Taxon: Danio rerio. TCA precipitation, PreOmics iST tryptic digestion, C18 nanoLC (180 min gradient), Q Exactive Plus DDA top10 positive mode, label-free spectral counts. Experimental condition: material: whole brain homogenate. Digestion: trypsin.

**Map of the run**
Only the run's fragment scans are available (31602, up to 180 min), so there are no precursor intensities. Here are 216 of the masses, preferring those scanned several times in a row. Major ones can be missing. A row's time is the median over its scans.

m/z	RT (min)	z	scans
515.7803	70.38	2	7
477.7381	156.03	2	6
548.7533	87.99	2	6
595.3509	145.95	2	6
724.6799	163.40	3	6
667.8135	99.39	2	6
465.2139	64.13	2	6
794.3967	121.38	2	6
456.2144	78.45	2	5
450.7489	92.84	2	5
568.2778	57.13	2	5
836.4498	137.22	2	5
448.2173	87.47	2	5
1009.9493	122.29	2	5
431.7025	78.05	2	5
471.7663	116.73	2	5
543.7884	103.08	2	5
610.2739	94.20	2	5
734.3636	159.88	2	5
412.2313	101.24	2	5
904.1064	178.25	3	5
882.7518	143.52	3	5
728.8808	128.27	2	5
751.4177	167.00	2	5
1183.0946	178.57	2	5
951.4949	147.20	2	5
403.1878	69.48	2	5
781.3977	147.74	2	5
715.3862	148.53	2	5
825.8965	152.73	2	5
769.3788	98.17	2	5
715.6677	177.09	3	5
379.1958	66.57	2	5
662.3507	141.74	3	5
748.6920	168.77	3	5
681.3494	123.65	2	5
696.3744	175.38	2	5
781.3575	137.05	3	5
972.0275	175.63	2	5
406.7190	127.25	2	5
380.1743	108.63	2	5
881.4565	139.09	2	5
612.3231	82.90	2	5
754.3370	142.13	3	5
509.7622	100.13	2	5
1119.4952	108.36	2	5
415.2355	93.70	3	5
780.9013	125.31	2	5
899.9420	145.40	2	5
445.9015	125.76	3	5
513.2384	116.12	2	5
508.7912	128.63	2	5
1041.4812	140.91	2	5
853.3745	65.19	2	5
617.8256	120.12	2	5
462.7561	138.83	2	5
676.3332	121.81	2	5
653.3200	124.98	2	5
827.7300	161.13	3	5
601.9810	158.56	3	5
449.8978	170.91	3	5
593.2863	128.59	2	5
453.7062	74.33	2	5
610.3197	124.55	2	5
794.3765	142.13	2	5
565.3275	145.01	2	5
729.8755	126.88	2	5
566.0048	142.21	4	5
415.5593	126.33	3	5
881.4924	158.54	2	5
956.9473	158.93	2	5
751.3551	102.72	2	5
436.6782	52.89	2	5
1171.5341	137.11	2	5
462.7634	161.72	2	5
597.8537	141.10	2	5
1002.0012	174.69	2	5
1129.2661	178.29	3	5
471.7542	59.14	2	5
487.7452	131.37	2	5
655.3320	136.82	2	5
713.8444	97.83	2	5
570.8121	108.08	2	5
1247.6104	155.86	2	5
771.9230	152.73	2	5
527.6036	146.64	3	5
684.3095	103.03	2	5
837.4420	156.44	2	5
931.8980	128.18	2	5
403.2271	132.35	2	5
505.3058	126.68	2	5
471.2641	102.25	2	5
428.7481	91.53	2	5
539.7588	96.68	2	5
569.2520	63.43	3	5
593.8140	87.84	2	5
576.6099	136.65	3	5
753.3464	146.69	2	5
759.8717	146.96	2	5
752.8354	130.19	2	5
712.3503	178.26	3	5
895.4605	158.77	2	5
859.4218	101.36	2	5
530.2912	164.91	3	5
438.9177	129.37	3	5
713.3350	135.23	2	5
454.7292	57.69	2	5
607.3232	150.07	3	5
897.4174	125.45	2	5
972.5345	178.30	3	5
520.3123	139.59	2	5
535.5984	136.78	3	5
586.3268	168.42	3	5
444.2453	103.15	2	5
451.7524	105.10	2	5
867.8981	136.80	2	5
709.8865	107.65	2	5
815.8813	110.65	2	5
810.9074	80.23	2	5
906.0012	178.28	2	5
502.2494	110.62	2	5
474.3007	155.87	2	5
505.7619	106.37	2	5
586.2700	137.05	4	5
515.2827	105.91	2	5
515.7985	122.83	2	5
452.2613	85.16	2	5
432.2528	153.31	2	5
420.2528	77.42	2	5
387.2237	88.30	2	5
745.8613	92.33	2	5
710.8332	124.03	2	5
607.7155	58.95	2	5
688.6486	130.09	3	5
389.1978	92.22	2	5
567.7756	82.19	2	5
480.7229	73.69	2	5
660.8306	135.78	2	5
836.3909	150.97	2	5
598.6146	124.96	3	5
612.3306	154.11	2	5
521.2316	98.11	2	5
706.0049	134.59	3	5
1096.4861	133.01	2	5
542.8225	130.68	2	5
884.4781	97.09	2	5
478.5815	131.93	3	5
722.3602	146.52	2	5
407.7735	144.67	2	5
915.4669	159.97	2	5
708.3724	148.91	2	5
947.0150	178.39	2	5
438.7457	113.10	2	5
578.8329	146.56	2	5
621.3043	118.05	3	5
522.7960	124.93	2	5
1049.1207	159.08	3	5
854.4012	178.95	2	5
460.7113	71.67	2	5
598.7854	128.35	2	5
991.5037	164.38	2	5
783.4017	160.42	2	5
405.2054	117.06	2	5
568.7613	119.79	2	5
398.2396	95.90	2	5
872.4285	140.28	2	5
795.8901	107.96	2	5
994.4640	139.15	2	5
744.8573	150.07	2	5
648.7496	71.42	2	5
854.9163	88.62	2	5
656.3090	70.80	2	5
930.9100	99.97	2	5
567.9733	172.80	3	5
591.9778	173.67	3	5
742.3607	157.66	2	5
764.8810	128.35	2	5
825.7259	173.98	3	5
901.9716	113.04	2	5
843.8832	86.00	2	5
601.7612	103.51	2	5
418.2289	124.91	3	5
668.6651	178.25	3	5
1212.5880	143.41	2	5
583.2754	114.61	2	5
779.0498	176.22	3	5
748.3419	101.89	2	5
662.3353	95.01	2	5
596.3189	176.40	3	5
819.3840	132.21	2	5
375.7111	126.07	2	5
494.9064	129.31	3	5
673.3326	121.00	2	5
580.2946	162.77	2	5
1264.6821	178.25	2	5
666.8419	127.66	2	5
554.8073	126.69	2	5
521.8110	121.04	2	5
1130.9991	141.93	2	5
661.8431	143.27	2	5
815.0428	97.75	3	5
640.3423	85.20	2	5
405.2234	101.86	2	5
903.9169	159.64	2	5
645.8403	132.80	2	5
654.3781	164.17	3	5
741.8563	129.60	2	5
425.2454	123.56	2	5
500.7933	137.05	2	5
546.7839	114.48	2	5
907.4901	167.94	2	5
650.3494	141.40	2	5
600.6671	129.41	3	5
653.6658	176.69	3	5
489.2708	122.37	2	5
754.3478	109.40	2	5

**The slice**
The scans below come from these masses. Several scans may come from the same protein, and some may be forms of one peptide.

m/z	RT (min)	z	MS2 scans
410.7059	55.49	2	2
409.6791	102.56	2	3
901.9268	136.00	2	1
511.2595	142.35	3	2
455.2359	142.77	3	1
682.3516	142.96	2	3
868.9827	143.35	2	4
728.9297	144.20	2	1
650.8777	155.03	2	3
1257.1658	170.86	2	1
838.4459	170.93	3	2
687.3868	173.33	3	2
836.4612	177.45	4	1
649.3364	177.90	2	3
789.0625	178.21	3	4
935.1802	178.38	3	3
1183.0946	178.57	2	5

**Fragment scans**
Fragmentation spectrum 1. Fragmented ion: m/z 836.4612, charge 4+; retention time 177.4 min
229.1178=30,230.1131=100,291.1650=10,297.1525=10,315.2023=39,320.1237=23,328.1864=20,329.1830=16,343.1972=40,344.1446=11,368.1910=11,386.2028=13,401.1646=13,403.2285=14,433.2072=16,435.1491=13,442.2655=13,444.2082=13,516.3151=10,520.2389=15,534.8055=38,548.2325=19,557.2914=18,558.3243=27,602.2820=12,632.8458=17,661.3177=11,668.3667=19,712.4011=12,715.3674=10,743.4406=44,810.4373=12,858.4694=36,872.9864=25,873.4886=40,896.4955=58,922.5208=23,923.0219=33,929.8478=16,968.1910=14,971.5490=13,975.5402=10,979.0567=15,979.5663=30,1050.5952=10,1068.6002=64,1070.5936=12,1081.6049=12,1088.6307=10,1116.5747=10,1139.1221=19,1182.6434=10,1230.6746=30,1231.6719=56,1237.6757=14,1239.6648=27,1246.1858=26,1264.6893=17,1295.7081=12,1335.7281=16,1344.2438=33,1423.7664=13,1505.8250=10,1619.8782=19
Rank 1: TGAIVDVPVGEELLGRVVDALGNPIDGKGPLGSK [99%]
Protein: ATP synthase subunit alpha (atp5fa1, Q08BA1)
Interpreted peaks: 229.1178 [int(ID)], 230.1131 [b3], 291.1650 [y3], 315.2023 [a4], 328.1864 [int(IVD)], 343.1972 [b4], 442.2655 [b5], 534.8055 [y11^2], 557.2914 [b6], 558.3243 [y6], 668.3667 [y14-NH3^2], 712.4011 [y15^2], 743.4406 [y8], 810.4373 [y17-H2O^2], 858.4694 [y9], 896.4955 [y27^3], 971.5490 [y10], 975.5402 [y20^2], 1050.5952 [y11-H2O], 1068.6002 [y11], 1088.6307 [y22^2], 1182.6434 [y12], 1237.6757 [y25-NH3^2], 1239.6648 [y13], 1246.1858 [y25^2], 1295.7081 [y26^2], 1335.7281 [y14-NH3], 1344.2438 [y27^2], 1423.7664 [y15], 1619.8782 [y17-H2O]

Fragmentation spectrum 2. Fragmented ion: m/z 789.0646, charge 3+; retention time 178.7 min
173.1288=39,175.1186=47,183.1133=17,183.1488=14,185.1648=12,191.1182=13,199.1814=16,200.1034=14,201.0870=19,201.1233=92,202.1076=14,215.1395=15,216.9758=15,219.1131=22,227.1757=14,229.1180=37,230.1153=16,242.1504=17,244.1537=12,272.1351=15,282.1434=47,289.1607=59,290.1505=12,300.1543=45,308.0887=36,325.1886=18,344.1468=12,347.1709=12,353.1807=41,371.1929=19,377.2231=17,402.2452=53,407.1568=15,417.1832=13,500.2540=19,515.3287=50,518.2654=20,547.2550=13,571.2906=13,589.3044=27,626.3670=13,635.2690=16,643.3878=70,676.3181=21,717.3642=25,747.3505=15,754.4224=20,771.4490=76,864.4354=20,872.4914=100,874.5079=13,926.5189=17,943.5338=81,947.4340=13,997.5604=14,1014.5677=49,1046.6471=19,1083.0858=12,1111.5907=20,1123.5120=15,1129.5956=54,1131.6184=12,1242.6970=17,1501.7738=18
Rank 1: EVAAFAQFGSDLDAATQQLLNR [99%]
Protein: ATP synthase subunit alpha (atp5fa1, Q08BA1)
Interpreted peaks: 175.1186 [y1], 191.1182 [int(AF-CO)], 199.1814 [int(LL-CO)], 200.1034 [int(AQ)], 201.1233 [a2], 219.1131 [int(AF)], 227.1757 [int(LL)], 229.1180 [b2], 230.1153 [int(TQ)], 242.1504 [int(QL)], 272.1351 [y2-NH3], 282.1434 [b3-H2O], 289.1607 [y2], 290.1505 [int(AAF)], 300.1543 [b3], 344.1468 [int(DLD)], 347.1709 [int(FAQ)], 353.1807 [b4-H2O], 371.1929 [b4], 402.2452 [y3], 407.1568 [int(FGSD)], 500.2540 [b5-H2O], 515.3287 [y4], 518.2654 [b5], 571.2906 [b6-H2O], 589.3044 [b6], 626.3670 [y5-NH3], 643.3878 [y5], 717.3642 [b7], 754.4224 [y6-NH3], 771.4490 [y6], 864.4354 [b8], 872.4914 [y7], 926.5189 [y8-NH3], 943.5338 [y8], 997.5604 [y9-NH3], 1014.5677 [y9], 1111.5907 [y10-H2O], 1123.5120 [b11], 1129.5956 [y10], 1242.6970 [y11], 1501.7738 [y14]

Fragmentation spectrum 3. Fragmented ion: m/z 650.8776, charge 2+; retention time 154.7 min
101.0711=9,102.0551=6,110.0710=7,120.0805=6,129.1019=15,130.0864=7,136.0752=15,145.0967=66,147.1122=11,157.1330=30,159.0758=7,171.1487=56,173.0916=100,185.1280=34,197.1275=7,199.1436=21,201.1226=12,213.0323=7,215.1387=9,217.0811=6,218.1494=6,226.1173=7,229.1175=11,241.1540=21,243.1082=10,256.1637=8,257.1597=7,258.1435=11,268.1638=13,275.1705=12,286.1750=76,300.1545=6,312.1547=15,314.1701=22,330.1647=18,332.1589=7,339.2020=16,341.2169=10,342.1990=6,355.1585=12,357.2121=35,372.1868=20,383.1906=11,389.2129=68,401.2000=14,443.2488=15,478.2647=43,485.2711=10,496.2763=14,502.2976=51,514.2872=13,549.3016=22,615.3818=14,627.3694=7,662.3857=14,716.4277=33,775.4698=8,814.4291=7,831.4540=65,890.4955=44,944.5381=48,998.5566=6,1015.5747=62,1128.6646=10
Rank 1: TAIAIDTIINQK [99%]
Protein: ATP synthase subunit alpha (atp5fa1, Q08BA1)
Interpreted peaks: 101.0711 [immonium Q], 129.1019 [y1-H2O], 130.0864 [y1-NH3], 145.0967 [a2], 147.1122 [y1], 157.1330 [int(AI-CO)], 173.0916 [b2], 185.1280 [int(AI)], 197.1275 [int(TI-H2O)], 201.1226 [int(ID-CO)], 215.1387 [int(TI)], 217.0811 [int(DT)], 229.1175 [int(ID)], 243.1082 [int(NQ)], 256.1637 [int(AIA)], 257.1597 [y2-H2O], 258.1435 [y2-NH3], 268.1638 [b3-H2O], 275.1705 [y2], 286.1750 [b3], 300.1545 [int(AID)], 312.1547 [int(IDT-H2O)], 330.1647 [int(IDT)], 339.2020 [b4-H2O], 341.2169 [int(IIN)], 357.2121 [b4], 372.1868 [y3-NH3], 389.2129 [y3], 401.2000 [int(AIDT)], 443.2488 [int(IDTI)], 485.2711 [y4-NH3], 502.2976 [y4], 615.3818 [y5], 716.4277 [y6], 814.4291 [y7-NH3], 831.4540 [y7], 944.5381 [y8], 998.5566 [y9-NH3], 1015.5747 [y9], 1128.6646 [y10]

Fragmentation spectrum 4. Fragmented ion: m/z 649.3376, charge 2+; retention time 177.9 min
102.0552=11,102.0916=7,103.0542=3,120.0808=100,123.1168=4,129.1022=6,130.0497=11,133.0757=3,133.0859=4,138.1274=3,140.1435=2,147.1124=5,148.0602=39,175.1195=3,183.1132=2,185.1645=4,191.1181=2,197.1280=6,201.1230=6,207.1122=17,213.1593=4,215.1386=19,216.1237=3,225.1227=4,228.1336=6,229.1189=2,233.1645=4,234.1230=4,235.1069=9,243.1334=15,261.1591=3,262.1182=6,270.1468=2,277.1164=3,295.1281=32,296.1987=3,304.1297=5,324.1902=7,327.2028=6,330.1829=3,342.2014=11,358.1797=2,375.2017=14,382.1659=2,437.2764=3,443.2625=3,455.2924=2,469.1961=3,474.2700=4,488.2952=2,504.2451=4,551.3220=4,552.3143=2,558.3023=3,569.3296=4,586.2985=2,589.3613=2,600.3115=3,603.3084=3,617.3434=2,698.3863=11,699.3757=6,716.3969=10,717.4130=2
Rank 1: EIVLNFLSSFE [99%]
Protein: ATP synthase subunit alpha (atp5fa1, Q08BA1)
Interpreted peaks: 102.0552 [a1], 120.0808 [immonium F], 130.0497 [y1-H2O], 148.0602 [y1], 183.1132 [int(LS-H2O)], 185.1645 [int(IV-CO)], 201.1230 [int(LS)], 207.1122 [int(SF-CO)], 213.1593 [int(IV)], 215.1386 [a2], 225.1227 [b2-H2O], 228.1336 [int(LN)], 233.1645 [int(FL-CO)], 234.1230 [int(NF-CO)], 235.1069 [int(SF)], 243.1334 [b2], 261.1591 [int(FL)], 262.1182 [int(NF)], 277.1164 [y2-H2O], 295.1281 [y2], 324.1902 [b3-H2O], 327.2028 [int(VLN)], 342.2014 [b3], 375.2017 [int(LNF)], 437.2764 [b4-H2O], 469.1961 [y4], 474.2700 [int(VLNF)], 551.3220 [b5-H2O], 569.3296 [b5], 698.3863 [b6-H2O], 699.3757 [b6-NH3], 716.3969 [b6]

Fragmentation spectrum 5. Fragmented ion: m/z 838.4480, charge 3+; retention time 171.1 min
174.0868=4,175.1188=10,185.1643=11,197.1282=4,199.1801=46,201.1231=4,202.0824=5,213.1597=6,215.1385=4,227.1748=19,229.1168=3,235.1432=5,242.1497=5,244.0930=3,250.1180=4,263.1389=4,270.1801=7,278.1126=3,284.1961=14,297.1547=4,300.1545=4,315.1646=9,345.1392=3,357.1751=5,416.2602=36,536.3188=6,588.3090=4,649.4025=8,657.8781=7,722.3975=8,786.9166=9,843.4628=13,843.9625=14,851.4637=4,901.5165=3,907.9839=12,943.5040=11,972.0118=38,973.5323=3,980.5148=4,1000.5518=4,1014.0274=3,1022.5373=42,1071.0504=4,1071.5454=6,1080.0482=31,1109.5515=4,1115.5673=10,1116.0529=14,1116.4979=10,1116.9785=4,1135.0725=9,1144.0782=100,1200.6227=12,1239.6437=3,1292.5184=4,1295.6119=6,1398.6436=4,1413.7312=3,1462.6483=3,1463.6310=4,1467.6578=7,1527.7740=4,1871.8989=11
Rank 1: ILGADTGAELEETGRVLSIGDGIAR [99%]
Protein: ATP synthase subunit alpha (atp5fa1, Q08BA1)
Interpreted peaks: 175.1188 [y1], 185.1643 [int(VL-CO)], 199.1801 [a2], 201.1231 [int(LS)], 213.1597 [int(VL)], 227.1748 [b2], 242.1497 [int(LGA)], 244.0930 [int(GAD)], 284.1961 [b3], 345.1392 [int(GADT)], 357.1751 [int(LGAD)], 416.2602 [y4], 588.3090 [y6], 657.8781 [y13^2], 722.3975 [y14^2], 786.9166 [y15^2], 843.4628 [y16^2], 843.9625 [y16^2 isotope], 901.5165 [y9], 907.9839 [y17^2], 943.5040 [y18^2], 972.0118 [y19^2], 1014.0274 [y20-NH3^2], 1022.5373 [y20^2], 1071.0504 [y21-H2O^2], 1071.5454 [y21-NH3^2], 1080.0482 [y21^2], 1115.5673 [y22^2], 1135.0725 [y23-H2O^2], 1144.0782 [y23^2], 1200.6227 [y24^2]

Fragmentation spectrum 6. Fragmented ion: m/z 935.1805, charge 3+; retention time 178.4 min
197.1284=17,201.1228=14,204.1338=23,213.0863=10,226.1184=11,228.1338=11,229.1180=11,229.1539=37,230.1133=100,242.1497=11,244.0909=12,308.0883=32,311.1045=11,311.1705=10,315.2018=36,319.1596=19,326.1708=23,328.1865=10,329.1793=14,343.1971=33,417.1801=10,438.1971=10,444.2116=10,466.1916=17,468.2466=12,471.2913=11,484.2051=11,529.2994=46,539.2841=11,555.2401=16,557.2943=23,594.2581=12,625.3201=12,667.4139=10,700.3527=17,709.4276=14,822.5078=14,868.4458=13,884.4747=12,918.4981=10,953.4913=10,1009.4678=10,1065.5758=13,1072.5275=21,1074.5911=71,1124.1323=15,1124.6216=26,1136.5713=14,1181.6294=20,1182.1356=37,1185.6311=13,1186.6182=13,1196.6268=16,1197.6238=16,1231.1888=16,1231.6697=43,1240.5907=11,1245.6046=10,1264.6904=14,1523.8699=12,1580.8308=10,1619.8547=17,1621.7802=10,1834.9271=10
Against scan 1, this peptide measures about 539.30 Da lighter. Recurring here: that scan's b3, b4 and b6. Shifted by that mass, divided by the ion's charge: that scan's y11 to 529.2994 (y5 here), y13 to 700.3527 (y7 here), y15 to 884.4747 (y9 here), y27^2 to 1074.5911 (y21^2 here).
Rank 1: TGAIVDVPVGEELLGRVVDALGNPIDGK [90%]
Protein: ATP synthase subunit alpha (atp5fa1, Q08BA1)
Interpreted peaks: 204.1338 [y2], 230.1133 [b3], 242.1497 [int(GAI)], 315.2018 [a4], 319.1596 [y3], 326.1708 [int(PID)], 328.1865 [int(IVD)], 343.1971 [b4], 529.2994 [y5], 539.2841 [b6-H2O], 557.2943 [b6], 625.3201 [y6-H2O], 700.3527 [y7], 884.4747 [y9], 1065.5758 [y21-H2O^2], 1074.5911 [y21^2], 1124.1323 [y22^2], 1181.6294 [y23^2], 1182.1356 [y23^2 isotope], 1197.6238 [y12], 1231.1888 [y24^2], 1523.8699 [y15]

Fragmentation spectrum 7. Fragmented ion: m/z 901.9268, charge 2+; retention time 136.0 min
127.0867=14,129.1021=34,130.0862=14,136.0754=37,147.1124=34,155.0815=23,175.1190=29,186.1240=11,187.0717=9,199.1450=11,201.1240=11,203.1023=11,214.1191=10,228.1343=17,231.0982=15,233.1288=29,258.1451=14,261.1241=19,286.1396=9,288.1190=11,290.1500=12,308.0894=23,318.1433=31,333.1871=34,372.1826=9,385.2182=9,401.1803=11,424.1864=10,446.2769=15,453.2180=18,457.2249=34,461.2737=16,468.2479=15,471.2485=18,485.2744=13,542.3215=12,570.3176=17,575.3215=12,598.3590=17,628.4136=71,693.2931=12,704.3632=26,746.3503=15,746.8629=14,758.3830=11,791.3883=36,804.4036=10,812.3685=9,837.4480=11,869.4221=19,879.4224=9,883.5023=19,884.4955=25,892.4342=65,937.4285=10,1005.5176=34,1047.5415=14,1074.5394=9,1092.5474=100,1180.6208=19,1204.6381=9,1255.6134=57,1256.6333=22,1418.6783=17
Rank 1: TEGPYYSLTSNEQSVK [99%]
Protein: Nidogen-2 isoform X1 (nid2a, A0A8M2BH70)
Interpreted peaks: 129.1021 [y1-H2O], 130.0862 [y1-NH3], 136.0754 [immonium Y], 147.1124 [y1], 203.1023 [a2], 231.0982 [b2], 288.1190 [b3], 318.1433 [int(GPY)], 424.1864 [int(PYY)], 461.2737 [y4], 693.2931 [b6-H2O], 704.3632 [y6], 791.3883 [y7], 892.4342 [y8], 1005.5176 [y9], 1074.5394 [y10-H2O], 1092.5474 [y10], 1255.6134 [y11], 1418.6783 [y12]

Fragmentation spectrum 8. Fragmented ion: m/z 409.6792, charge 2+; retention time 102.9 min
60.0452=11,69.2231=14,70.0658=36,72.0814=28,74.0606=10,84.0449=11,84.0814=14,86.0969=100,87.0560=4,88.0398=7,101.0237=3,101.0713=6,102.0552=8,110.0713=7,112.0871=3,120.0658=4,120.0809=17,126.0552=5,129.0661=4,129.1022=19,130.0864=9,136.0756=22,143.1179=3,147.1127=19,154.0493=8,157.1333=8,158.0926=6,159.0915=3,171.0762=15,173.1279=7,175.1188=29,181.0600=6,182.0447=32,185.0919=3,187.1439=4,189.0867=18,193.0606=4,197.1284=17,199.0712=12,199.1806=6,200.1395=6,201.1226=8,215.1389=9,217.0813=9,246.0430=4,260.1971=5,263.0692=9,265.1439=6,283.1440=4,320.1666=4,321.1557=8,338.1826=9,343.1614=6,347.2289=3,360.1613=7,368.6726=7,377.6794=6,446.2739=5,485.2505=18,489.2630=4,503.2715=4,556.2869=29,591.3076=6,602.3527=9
Rank 1: unidentified

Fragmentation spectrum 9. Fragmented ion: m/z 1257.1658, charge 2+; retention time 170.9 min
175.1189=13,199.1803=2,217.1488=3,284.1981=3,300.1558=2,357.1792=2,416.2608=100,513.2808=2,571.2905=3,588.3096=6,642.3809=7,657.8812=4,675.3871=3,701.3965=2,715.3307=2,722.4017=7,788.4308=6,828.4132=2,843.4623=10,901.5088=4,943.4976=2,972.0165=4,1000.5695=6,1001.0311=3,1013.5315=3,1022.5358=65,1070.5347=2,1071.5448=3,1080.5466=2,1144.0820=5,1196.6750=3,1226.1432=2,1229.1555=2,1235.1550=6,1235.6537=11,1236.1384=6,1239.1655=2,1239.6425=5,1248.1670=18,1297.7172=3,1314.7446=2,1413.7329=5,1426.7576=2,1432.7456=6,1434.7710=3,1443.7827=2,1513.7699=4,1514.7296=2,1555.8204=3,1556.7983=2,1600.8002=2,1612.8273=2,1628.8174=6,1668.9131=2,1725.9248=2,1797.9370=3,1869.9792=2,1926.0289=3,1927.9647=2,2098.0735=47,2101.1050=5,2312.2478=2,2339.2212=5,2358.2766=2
The same neutral mass as scan 5, in a different charge state and at about the same time. Shared peaks include that scan's y9, y13^2, y14^2, y16^2, y18^2, y19^2, y20^2 and y23^2.
Rank 1: ILGADTGAELEETGRVLSIGDGIAR [99%]
Protein: ATP synthase subunit alpha (atp5fa1, Q08BA1)
Interpreted peaks: 175.1189 [y1], 199.1803 [a2], 284.1981 [b3], 357.1792 [int(LGAD)], 416.2608 [y4], 513.2808 [y5-H2O], 571.2905 [y6-NH3], 588.3096 [y6], 657.8812 [y13^2], 701.3965 [y7], 722.4017 [y14^2], 788.4308 [y8], 828.4132 [b9], 843.4623 [y16^2], 901.5088 [y9], 943.4976 [y18^2], 972.0165 [y19^2], 1000.5695 [y10], 1013.5315 [y20-H2O^2], 1022.5358 [y20^2], 1070.5347 [b11], 1071.5448 [y21-NH3^2], 1144.0820 [y23^2], 1196.6750 [y12-NH3], 1248.1670 [precursor-H2O^2], 1297.7172 [y13-NH3], 1314.7446 [y13], 1426.7576 [y14-NH3], 1443.7827 [y14], 1513.7699 [b15], 1555.8204 [y15-NH3], 1612.8273 [b16], 1668.9131 [y16-NH3], 1725.9248 [b17], 1797.9370 [y17-NH3], 1926.0289 [b19], 2098.0735 [b21], 2339.2212 [b24]

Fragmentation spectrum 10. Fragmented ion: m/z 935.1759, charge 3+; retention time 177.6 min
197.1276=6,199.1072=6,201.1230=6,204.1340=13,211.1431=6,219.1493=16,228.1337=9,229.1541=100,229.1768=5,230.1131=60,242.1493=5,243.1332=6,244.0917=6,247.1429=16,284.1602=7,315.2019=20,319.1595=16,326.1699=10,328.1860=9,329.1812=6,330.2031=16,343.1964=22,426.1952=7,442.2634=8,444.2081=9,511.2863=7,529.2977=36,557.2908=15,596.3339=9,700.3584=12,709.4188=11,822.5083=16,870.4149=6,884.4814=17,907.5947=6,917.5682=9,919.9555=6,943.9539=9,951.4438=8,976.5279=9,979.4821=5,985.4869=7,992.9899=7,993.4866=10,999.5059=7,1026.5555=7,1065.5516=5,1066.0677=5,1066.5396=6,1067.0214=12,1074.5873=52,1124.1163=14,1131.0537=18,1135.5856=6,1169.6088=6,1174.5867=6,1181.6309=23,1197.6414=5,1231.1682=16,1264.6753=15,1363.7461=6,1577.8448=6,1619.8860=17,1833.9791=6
Same precursor as scan 6. Recurring here: that scan's y5, y7, y9, y12, y21^2, y22^2, y23^2 and y24^2.
Rank 1: TGAIVDVPVGEELLGRVVDALGNPIDGK [90%]
Protein: ATP synthase subunit alpha (atp5fa1, Q08BA1)
Interpreted peaks: 197.1276 [int(VP)], 204.1340 [y2], 211.1431 [int(PI)], 230.1131 [b3], 242.1493 [int(GAI)], 243.1332 [int(EL)], 315.2019 [a4], 319.1595 [y3], 326.1699 [int(PID)], 328.1860 [int(IVD)], 343.1964 [b4], 442.2634 [b5], 511.2863 [y5-H2O], 529.2977 [y5], 557.2908 [b6], 700.3584 [y7], 884.4814 [y9], 976.5279 [y19^2], 999.5059 [y10], 1066.0677 [y21-NH3^2], 1074.5873 [y21^2], 1124.1163 [y22^2], 1181.6309 [y23^2], 1197.6414 [y12], 1231.1682 [y24^2]

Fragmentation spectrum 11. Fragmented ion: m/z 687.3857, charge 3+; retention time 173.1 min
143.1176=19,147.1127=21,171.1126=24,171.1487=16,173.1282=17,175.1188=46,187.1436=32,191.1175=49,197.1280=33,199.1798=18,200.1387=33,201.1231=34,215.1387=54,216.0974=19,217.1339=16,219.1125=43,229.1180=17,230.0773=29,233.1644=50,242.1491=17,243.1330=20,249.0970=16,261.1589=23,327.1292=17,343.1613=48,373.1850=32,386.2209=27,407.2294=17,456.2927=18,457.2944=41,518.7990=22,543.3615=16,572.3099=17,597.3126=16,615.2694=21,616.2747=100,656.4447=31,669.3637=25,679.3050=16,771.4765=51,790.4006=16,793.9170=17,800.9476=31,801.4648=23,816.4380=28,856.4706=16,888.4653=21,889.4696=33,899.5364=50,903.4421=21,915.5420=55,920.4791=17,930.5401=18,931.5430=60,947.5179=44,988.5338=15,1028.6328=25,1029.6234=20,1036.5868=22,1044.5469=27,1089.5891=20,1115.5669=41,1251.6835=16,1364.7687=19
Rank 1: AFLQHVISQHQDLLAAIR [99%]
Protein: ATP synthase subunit alpha (atp5fa1, Q08BA1)
Interpreted peaks: 175.1188 [y1], 191.1175 [a2], 219.1125 [b2], 518.7990 [y9^2], 543.3615 [y5], 572.3099 [b10-H2O^2], 597.3126 [b5], 656.4447 [y6], 771.4765 [y7], 800.9476 [y14^2], 856.4706 [y15-NH3^2], 899.5364 [y8], 1036.5868 [y9], 1251.6835 [y11], 1364.7687 [y12]

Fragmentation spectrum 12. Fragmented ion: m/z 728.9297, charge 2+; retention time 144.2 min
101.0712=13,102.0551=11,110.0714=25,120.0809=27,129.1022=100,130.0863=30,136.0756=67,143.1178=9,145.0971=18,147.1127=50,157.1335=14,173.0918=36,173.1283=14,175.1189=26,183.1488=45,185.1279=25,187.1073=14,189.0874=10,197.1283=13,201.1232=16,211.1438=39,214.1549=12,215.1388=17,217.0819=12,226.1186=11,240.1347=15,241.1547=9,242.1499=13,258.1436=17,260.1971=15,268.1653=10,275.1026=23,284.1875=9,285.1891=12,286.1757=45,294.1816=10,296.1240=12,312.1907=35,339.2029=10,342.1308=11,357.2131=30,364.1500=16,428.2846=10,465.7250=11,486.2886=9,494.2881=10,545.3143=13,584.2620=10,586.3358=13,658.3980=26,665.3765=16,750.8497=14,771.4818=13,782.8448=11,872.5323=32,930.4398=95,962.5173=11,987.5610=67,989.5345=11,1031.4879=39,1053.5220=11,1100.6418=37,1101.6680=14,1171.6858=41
Compared with scan 3, the neutral mass is about 156.10 Da heavier. Shared peaks include scan 3's b2, b3 and b4. Moved by the same mass: scan 3's y3 to 545.3143 (y4 here), y4 to 658.3980 (y5 here), y5 to 771.4818 (y6 here), y6 to 872.5323 (y7 here), y7 to 987.5610 (y8 here).
Rank 1: TAIAIDTIINQKR [99%]
Protein: ATP synthase subunit alpha (atp5fa1, Q08BA1)
Interpreted peaks: 101.0712 [immonium Q], 145.0971 [a2], 173.0918 [b2], 175.1189 [y1], 268.1653 [b3-H2O], 286.1757 [b3], 339.2029 [b4-H2O], 357.2131 [b4], 494.2881 [y8^2], 545.3143 [y4], 586.3358 [y10^2], 658.3980 [y5], 771.4818 [y6], 872.5323 [y7], 987.5610 [y8], 1100.6418 [y9], 1171.6858 [y10]

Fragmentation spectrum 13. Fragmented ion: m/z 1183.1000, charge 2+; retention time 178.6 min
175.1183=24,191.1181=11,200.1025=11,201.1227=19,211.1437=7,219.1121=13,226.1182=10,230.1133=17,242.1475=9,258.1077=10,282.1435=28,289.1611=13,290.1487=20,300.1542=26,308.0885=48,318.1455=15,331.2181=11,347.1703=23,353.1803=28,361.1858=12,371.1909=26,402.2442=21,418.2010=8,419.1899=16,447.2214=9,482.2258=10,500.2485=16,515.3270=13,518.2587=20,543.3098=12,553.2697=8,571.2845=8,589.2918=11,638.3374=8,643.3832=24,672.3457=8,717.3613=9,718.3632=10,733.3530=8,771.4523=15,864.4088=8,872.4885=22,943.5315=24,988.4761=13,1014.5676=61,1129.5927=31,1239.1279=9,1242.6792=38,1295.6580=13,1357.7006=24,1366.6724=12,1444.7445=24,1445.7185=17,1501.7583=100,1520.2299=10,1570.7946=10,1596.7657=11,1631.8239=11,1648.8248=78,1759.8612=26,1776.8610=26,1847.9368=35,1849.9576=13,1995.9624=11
The same neutral mass as scan 2, in a different charge state and at about the same time. Shared peaks include that scan's y5, y6, y7, y8, y9, y10, y11 and y14.
Rank 1: EVAAFAQFGSDLDAATQQLLNR [90%]
Protein: ATP synthase subunit alpha (atp5fa1, Q08BA1)
Interpreted peaks: 175.1183 [y1], 191.1181 [int(AF-CO)], 200.1025 [int(AQ)], 201.1227 [a2], 219.1121 [int(AF)], 230.1133 [int(TQ)], 242.1475 [int(QL)], 258.1077 [int(DAA)], 282.1435 [b3-H2O], 289.1611 [y2], 290.1487 [int(AAF)], 300.1542 [b3], 347.1703 [int(FAQ)], 353.1803 [b4-H2O], 361.1858 [int(AAFA)], 371.1909 [b4], 402.2442 [y3], 500.2485 [b5-H2O], 515.3270 [y4], 518.2587 [b5], 571.2845 [b6-H2O], 589.2918 [b6], 643.3832 [y5], 717.3613 [b7], 771.4523 [y6], 864.4088 [b8], 872.4885 [y7], 943.5315 [y8], 1014.5676 [y9], 1129.5927 [y10], 1242.6792 [y11], 1357.7006 [y12], 1444.7445 [y13], 1501.7583 [y14], 1648.8248 [y15], 1759.8612 [y16-NH3], 1776.8610 [y16], 1847.9368 [y17]

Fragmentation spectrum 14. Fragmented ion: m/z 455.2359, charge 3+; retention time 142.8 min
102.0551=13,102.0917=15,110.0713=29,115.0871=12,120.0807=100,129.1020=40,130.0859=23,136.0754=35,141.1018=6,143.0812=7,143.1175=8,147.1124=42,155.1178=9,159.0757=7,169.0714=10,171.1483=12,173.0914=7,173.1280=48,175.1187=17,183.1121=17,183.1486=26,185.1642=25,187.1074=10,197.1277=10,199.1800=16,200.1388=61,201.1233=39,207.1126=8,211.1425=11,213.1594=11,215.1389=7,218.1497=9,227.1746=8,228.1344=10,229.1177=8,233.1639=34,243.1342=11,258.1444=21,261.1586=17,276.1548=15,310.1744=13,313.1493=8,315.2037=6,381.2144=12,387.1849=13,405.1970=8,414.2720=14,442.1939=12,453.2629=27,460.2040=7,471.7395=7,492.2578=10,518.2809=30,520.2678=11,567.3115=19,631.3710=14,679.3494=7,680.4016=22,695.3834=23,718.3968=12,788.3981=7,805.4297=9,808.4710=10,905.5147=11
Rank 1: TGTAEVSSILEEK [99%]
Protein: ATP synthase subunit alpha (atp5fa1, Q08BA1)
Interpreted peaks: 102.0551 [immonium E], 129.1020 [y1-H2O], 130.0859 [y1-NH3], 147.1124 [y1], 159.0757 [b2], 258.1444 [y2-H2O], 276.1548 [y2], 313.1493 [b4-H2O], 387.1849 [y3-H2O], 405.1970 [y3], 442.1939 [b5-H2O], 460.2040 [b5], 518.2809 [y4], 631.3710 [y5], 718.3968 [y6], 788.3981 [y7-NH3], 805.4297 [y7]

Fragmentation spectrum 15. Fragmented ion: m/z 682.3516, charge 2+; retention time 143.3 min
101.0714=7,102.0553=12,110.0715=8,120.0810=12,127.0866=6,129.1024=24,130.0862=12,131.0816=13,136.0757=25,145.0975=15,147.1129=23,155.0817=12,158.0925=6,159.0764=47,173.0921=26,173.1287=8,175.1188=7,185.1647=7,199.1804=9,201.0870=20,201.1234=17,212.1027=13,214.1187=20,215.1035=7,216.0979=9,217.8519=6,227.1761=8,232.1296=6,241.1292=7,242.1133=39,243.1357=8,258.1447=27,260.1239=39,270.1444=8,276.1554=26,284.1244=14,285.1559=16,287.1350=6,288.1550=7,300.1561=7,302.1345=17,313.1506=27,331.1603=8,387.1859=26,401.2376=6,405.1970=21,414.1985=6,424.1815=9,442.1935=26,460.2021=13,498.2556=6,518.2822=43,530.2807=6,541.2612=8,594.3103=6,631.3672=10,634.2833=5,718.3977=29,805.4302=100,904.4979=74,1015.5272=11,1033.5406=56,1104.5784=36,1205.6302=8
Same neutral mass as scan 14, in a different charge state. The peaks in common include scan 14's b5, y1, y2, y3, y4, y5, y6 and y7.
Rank 1: TGTAEVSSILEEK [99%]
Protein: ATP synthase subunit alpha (atp5fa1, Q08BA1)
Interpreted peaks: 102.0553 [immonium E], 129.1024 [y1-H2O], 130.0862 [y1-NH3], 131.0816 [a2], 145.0975 [int(TA-CO)], 147.1129 [y1], 155.0817 [int(TA-H2O)], 159.0764 [b2], 173.0921 [int(TA)], 173.1287 [int(SI-CO)], 199.1804 [int(IL-CO)], 201.0870 [int(AE)], 201.1234 [int(SI)], 227.1761 [int(IL)], 232.1296 [a3], 242.1133 [b3-H2O], 243.1357 [int(LE)], 258.1447 [y2-H2O], 260.1239 [b3], 270.1444 [int(SSI-H2O)], 276.1554 [y2], 284.1244 [int(TAE-H2O)], 288.1550 [int(SSI)], 300.1561 [int(AEV)], 302.1345 [int(TAE)], 313.1506 [b4-H2O], 331.1603 [b4], 387.1859 [y3-H2O], 401.2376 [int(SSIL)], 405.1970 [y3], 442.1935 [b5-H2O], 460.2021 [b5], 518.2822 [y4], 541.2612 [b6-H2O], 594.3103 [y11-H2O^2], 631.3672 [y5], 718.3977 [y6], 805.4302 [y7], 904.4979 [y8], 1015.5272 [y9-H2O], 1033.5406 [y9], 1104.5784 [y10], 1205.6302 [y11]

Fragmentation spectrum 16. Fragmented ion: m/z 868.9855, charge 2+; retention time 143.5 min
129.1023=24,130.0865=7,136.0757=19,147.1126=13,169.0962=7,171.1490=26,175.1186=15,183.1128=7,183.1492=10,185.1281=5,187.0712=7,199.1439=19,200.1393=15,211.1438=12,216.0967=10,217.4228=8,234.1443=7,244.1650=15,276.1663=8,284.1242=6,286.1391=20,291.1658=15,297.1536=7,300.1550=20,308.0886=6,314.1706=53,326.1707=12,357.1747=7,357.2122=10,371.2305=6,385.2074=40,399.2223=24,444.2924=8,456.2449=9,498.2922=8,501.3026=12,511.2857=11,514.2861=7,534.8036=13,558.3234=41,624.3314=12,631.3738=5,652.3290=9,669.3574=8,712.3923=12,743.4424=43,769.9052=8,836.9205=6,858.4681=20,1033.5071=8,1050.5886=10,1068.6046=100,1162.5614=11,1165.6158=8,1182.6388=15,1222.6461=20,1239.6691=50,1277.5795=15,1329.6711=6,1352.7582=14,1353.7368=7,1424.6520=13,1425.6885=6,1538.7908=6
Compared with scan 1, this peptide measures about 1605.86 Da lighter. Shared peaks include that scan's y6, y8, y9, y11, y11^2, y12, y13 and y15^2.
Rank 1: VVDALGNPIDGKGPLGSK [99%]
Protein: ATP synthase subunit alpha (atp5fa1, Q08BA1)
Interpreted peaks: 129.1023 [y1-H2O], 130.0865 [y1-NH3], 147.1126 [y1], 171.1490 [a2], 183.1492 [int(PI-CO)], 185.1281 [int(AL)], 187.0712 [int(DA)], 199.1439 [b2], 211.1438 [int(PI)], 234.1443 [y2], 286.1391 [int(VDA)], 291.1658 [y3], 300.1550 [int(DAL)], 314.1706 [b3], 326.1707 [int(PID)], 357.1747 [int(DALG)], 357.2122 [a4], 385.2074 [b4], 399.2223 [int(VDAL)], 498.2922 [b5], 501.3026 [y5], 511.2857 [int(PIDGK)], 534.8036 [y11^2], 558.3234 [y6], 652.3290 [b7-NH3], 669.3574 [b7], 712.3923 [y15^2], 743.4424 [y8], 769.9052 [y16^2], 858.4681 [y9], 1050.5886 [y11-H2O], 1068.6046 [y11], 1165.6158 [y12-NH3], 1182.6388 [y12], 1222.6461 [y13-NH3], 1239.6691 [y13], 1352.7582 [y14]

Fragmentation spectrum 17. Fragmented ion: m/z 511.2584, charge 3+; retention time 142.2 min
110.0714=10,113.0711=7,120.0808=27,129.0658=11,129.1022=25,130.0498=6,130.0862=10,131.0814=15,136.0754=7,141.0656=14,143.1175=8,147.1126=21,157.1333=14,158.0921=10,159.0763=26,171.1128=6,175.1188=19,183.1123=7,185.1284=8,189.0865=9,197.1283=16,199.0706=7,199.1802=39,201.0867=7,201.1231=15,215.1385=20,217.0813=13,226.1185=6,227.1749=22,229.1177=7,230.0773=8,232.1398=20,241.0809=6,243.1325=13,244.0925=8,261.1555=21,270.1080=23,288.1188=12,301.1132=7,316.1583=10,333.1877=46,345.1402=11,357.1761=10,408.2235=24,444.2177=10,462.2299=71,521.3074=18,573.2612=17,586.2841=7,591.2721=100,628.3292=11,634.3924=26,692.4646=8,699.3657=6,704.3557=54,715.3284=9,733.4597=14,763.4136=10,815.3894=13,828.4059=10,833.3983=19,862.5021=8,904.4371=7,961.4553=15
Against scan 9, this peptide measures about 981.56 Da lighter. The peaks in common include scan 9's b9 and y1. Shifted by that mass: that scan's y13 to 333.1877 (y3 here), y14 to 462.2299 (y4 here).
Rank 1: ILGADTGAELEETGR [99%]
Protein: ATP synthase subunit alpha (atp5fa1, Q08BA1)
Interpreted peaks: 129.0658 [int(GA)], 143.1175 [int(LG-CO)], 158.0921 [y1-NH3], 171.1128 [int(LG)], 175.1188 [y1], 189.0865 [int(DT-CO)], 199.0706 [int(DT-H2O)], 199.1802 [a2], 201.0867 [int(AE)], 215.1385 [int(EL-CO)], 217.0813 [int(DT)], 227.1749 [b2], 232.1398 [y2], 243.1325 [int(EL)], 244.0925 [int(GAD)], 316.1583 [y3-NH3], 333.1877 [y3], 345.1402 [int(GADT)], 357.1761 [int(LGAD)], 444.2177 [y4-H2O], 462.2299 [y4], 573.2612 [y5-H2O], 591.2721 [y5], 628.3292 [b7], 699.3657 [b8], 704.3557 [y6], 815.3894 [y7-H2O], 828.4059 [b9], 833.3983 [y7], 904.4371 [y8], 961.4553 [y9]
Probable co-eluting peptide: ASEVLLFNK (2+, m/z 510.79): 147.1126 [y1], 159.0763 [b2], 261.1555 [y2], 288.1188 [b3], 408.2235 [y3], 521.3074 [y4], 634.3924 [y5], 733.4597 [y6], 862.5021 [y7]

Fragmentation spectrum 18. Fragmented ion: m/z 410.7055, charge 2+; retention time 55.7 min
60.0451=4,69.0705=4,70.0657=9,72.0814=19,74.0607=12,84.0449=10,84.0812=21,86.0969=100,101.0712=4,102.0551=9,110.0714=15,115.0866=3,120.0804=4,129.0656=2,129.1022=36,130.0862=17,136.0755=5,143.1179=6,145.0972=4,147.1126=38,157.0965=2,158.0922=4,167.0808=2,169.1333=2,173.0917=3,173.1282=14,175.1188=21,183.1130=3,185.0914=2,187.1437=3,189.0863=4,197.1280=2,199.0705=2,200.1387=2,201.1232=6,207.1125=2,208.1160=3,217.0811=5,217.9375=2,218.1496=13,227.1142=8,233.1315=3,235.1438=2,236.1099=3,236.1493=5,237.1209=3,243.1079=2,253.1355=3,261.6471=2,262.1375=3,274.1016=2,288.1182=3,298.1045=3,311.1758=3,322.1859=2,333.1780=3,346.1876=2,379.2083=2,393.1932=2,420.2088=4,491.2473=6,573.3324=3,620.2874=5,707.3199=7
Rank 1: ISEASDAK [99%]
Protein: ATP synthase subunit alpha (atp5fa1, Q08BA1)
Interpreted peaks: 60.0451 [immonium S], 84.0449 [immonium E-H2O], 84.0812 [immonium K-NH3], 86.0969 [immonium L/I], 102.0551 [immonium E], 129.1022 [y1-H2O], 130.0862 [y1-NH3], 147.1126 [y1], 173.1282 [a2], 183.1130 [b2-H2O], 189.0863 [int(SE-CO)], 199.0705 [int(SE-H2O)], 200.1387 [y2-H2O], 201.1232 [b2], 217.0811 [int(SE)], 218.1496 [y2], 237.1209 [y5-H2O^2], 274.1016 [int(ASD)], 288.1182 [int(SEA)], 333.1780 [y3], 420.2088 [y4], 491.2473 [y5], 620.2874 [y6], 707.3199 [y7]

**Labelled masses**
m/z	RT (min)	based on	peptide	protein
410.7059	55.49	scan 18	ISEASDAK	atp5fa1
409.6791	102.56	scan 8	unknown	-
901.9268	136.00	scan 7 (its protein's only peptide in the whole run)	TEGPYYSLTSNEQSVK	nid2a (rests on one peptide)
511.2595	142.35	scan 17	ILGADTGAELEETGR	atp5fa1
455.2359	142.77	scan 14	TGTAEVSSILEEK	atp5fa1
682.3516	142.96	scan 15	TGTAEVSSILEEK	atp5fa1
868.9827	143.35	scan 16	VVDALGNPIDGKGPLGSK	atp5fa1
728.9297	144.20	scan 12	TAIAIDTIINQKR	atp5fa1
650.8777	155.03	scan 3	TAIAIDTIINQK	atp5fa1
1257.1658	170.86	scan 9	ILGADTGAELEETGRVLSIGDGIAR	atp5fa1
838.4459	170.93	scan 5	ILGADTGAELEETGRVLSIGDGIAR	atp5fa1
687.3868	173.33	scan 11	AFLQHVISQHQDLLAAIR	atp5fa1
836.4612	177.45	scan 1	TGAIVDVPVGEELLGRVVDALGNPIDGKGPLGSK	atp5fa1
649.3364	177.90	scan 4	EIVLNFLSSFE	atp5fa1
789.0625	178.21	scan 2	EVAAFAQFGSDLDAATQQLLNR	atp5fa1
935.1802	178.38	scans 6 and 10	TGAIVDVPVGEELLGRVVDALGNPIDGK	atp5fa1
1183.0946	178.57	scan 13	EVAAFAQFGSDLDAATQQLLNR	atp5fa1

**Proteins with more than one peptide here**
- Scans 1, 2, 3, 4, 5, 6, 9, 10, 11, 12, 13, 14, 15, 16, 17 and 18: 12 peptides of ATP synthase subunit alpha (atp5fa1, Q08BA1). These scans cover residues 45-82, 133-166, 218-230, 441-462, 509-526, 531-538 and 541-551 of its 551 residues.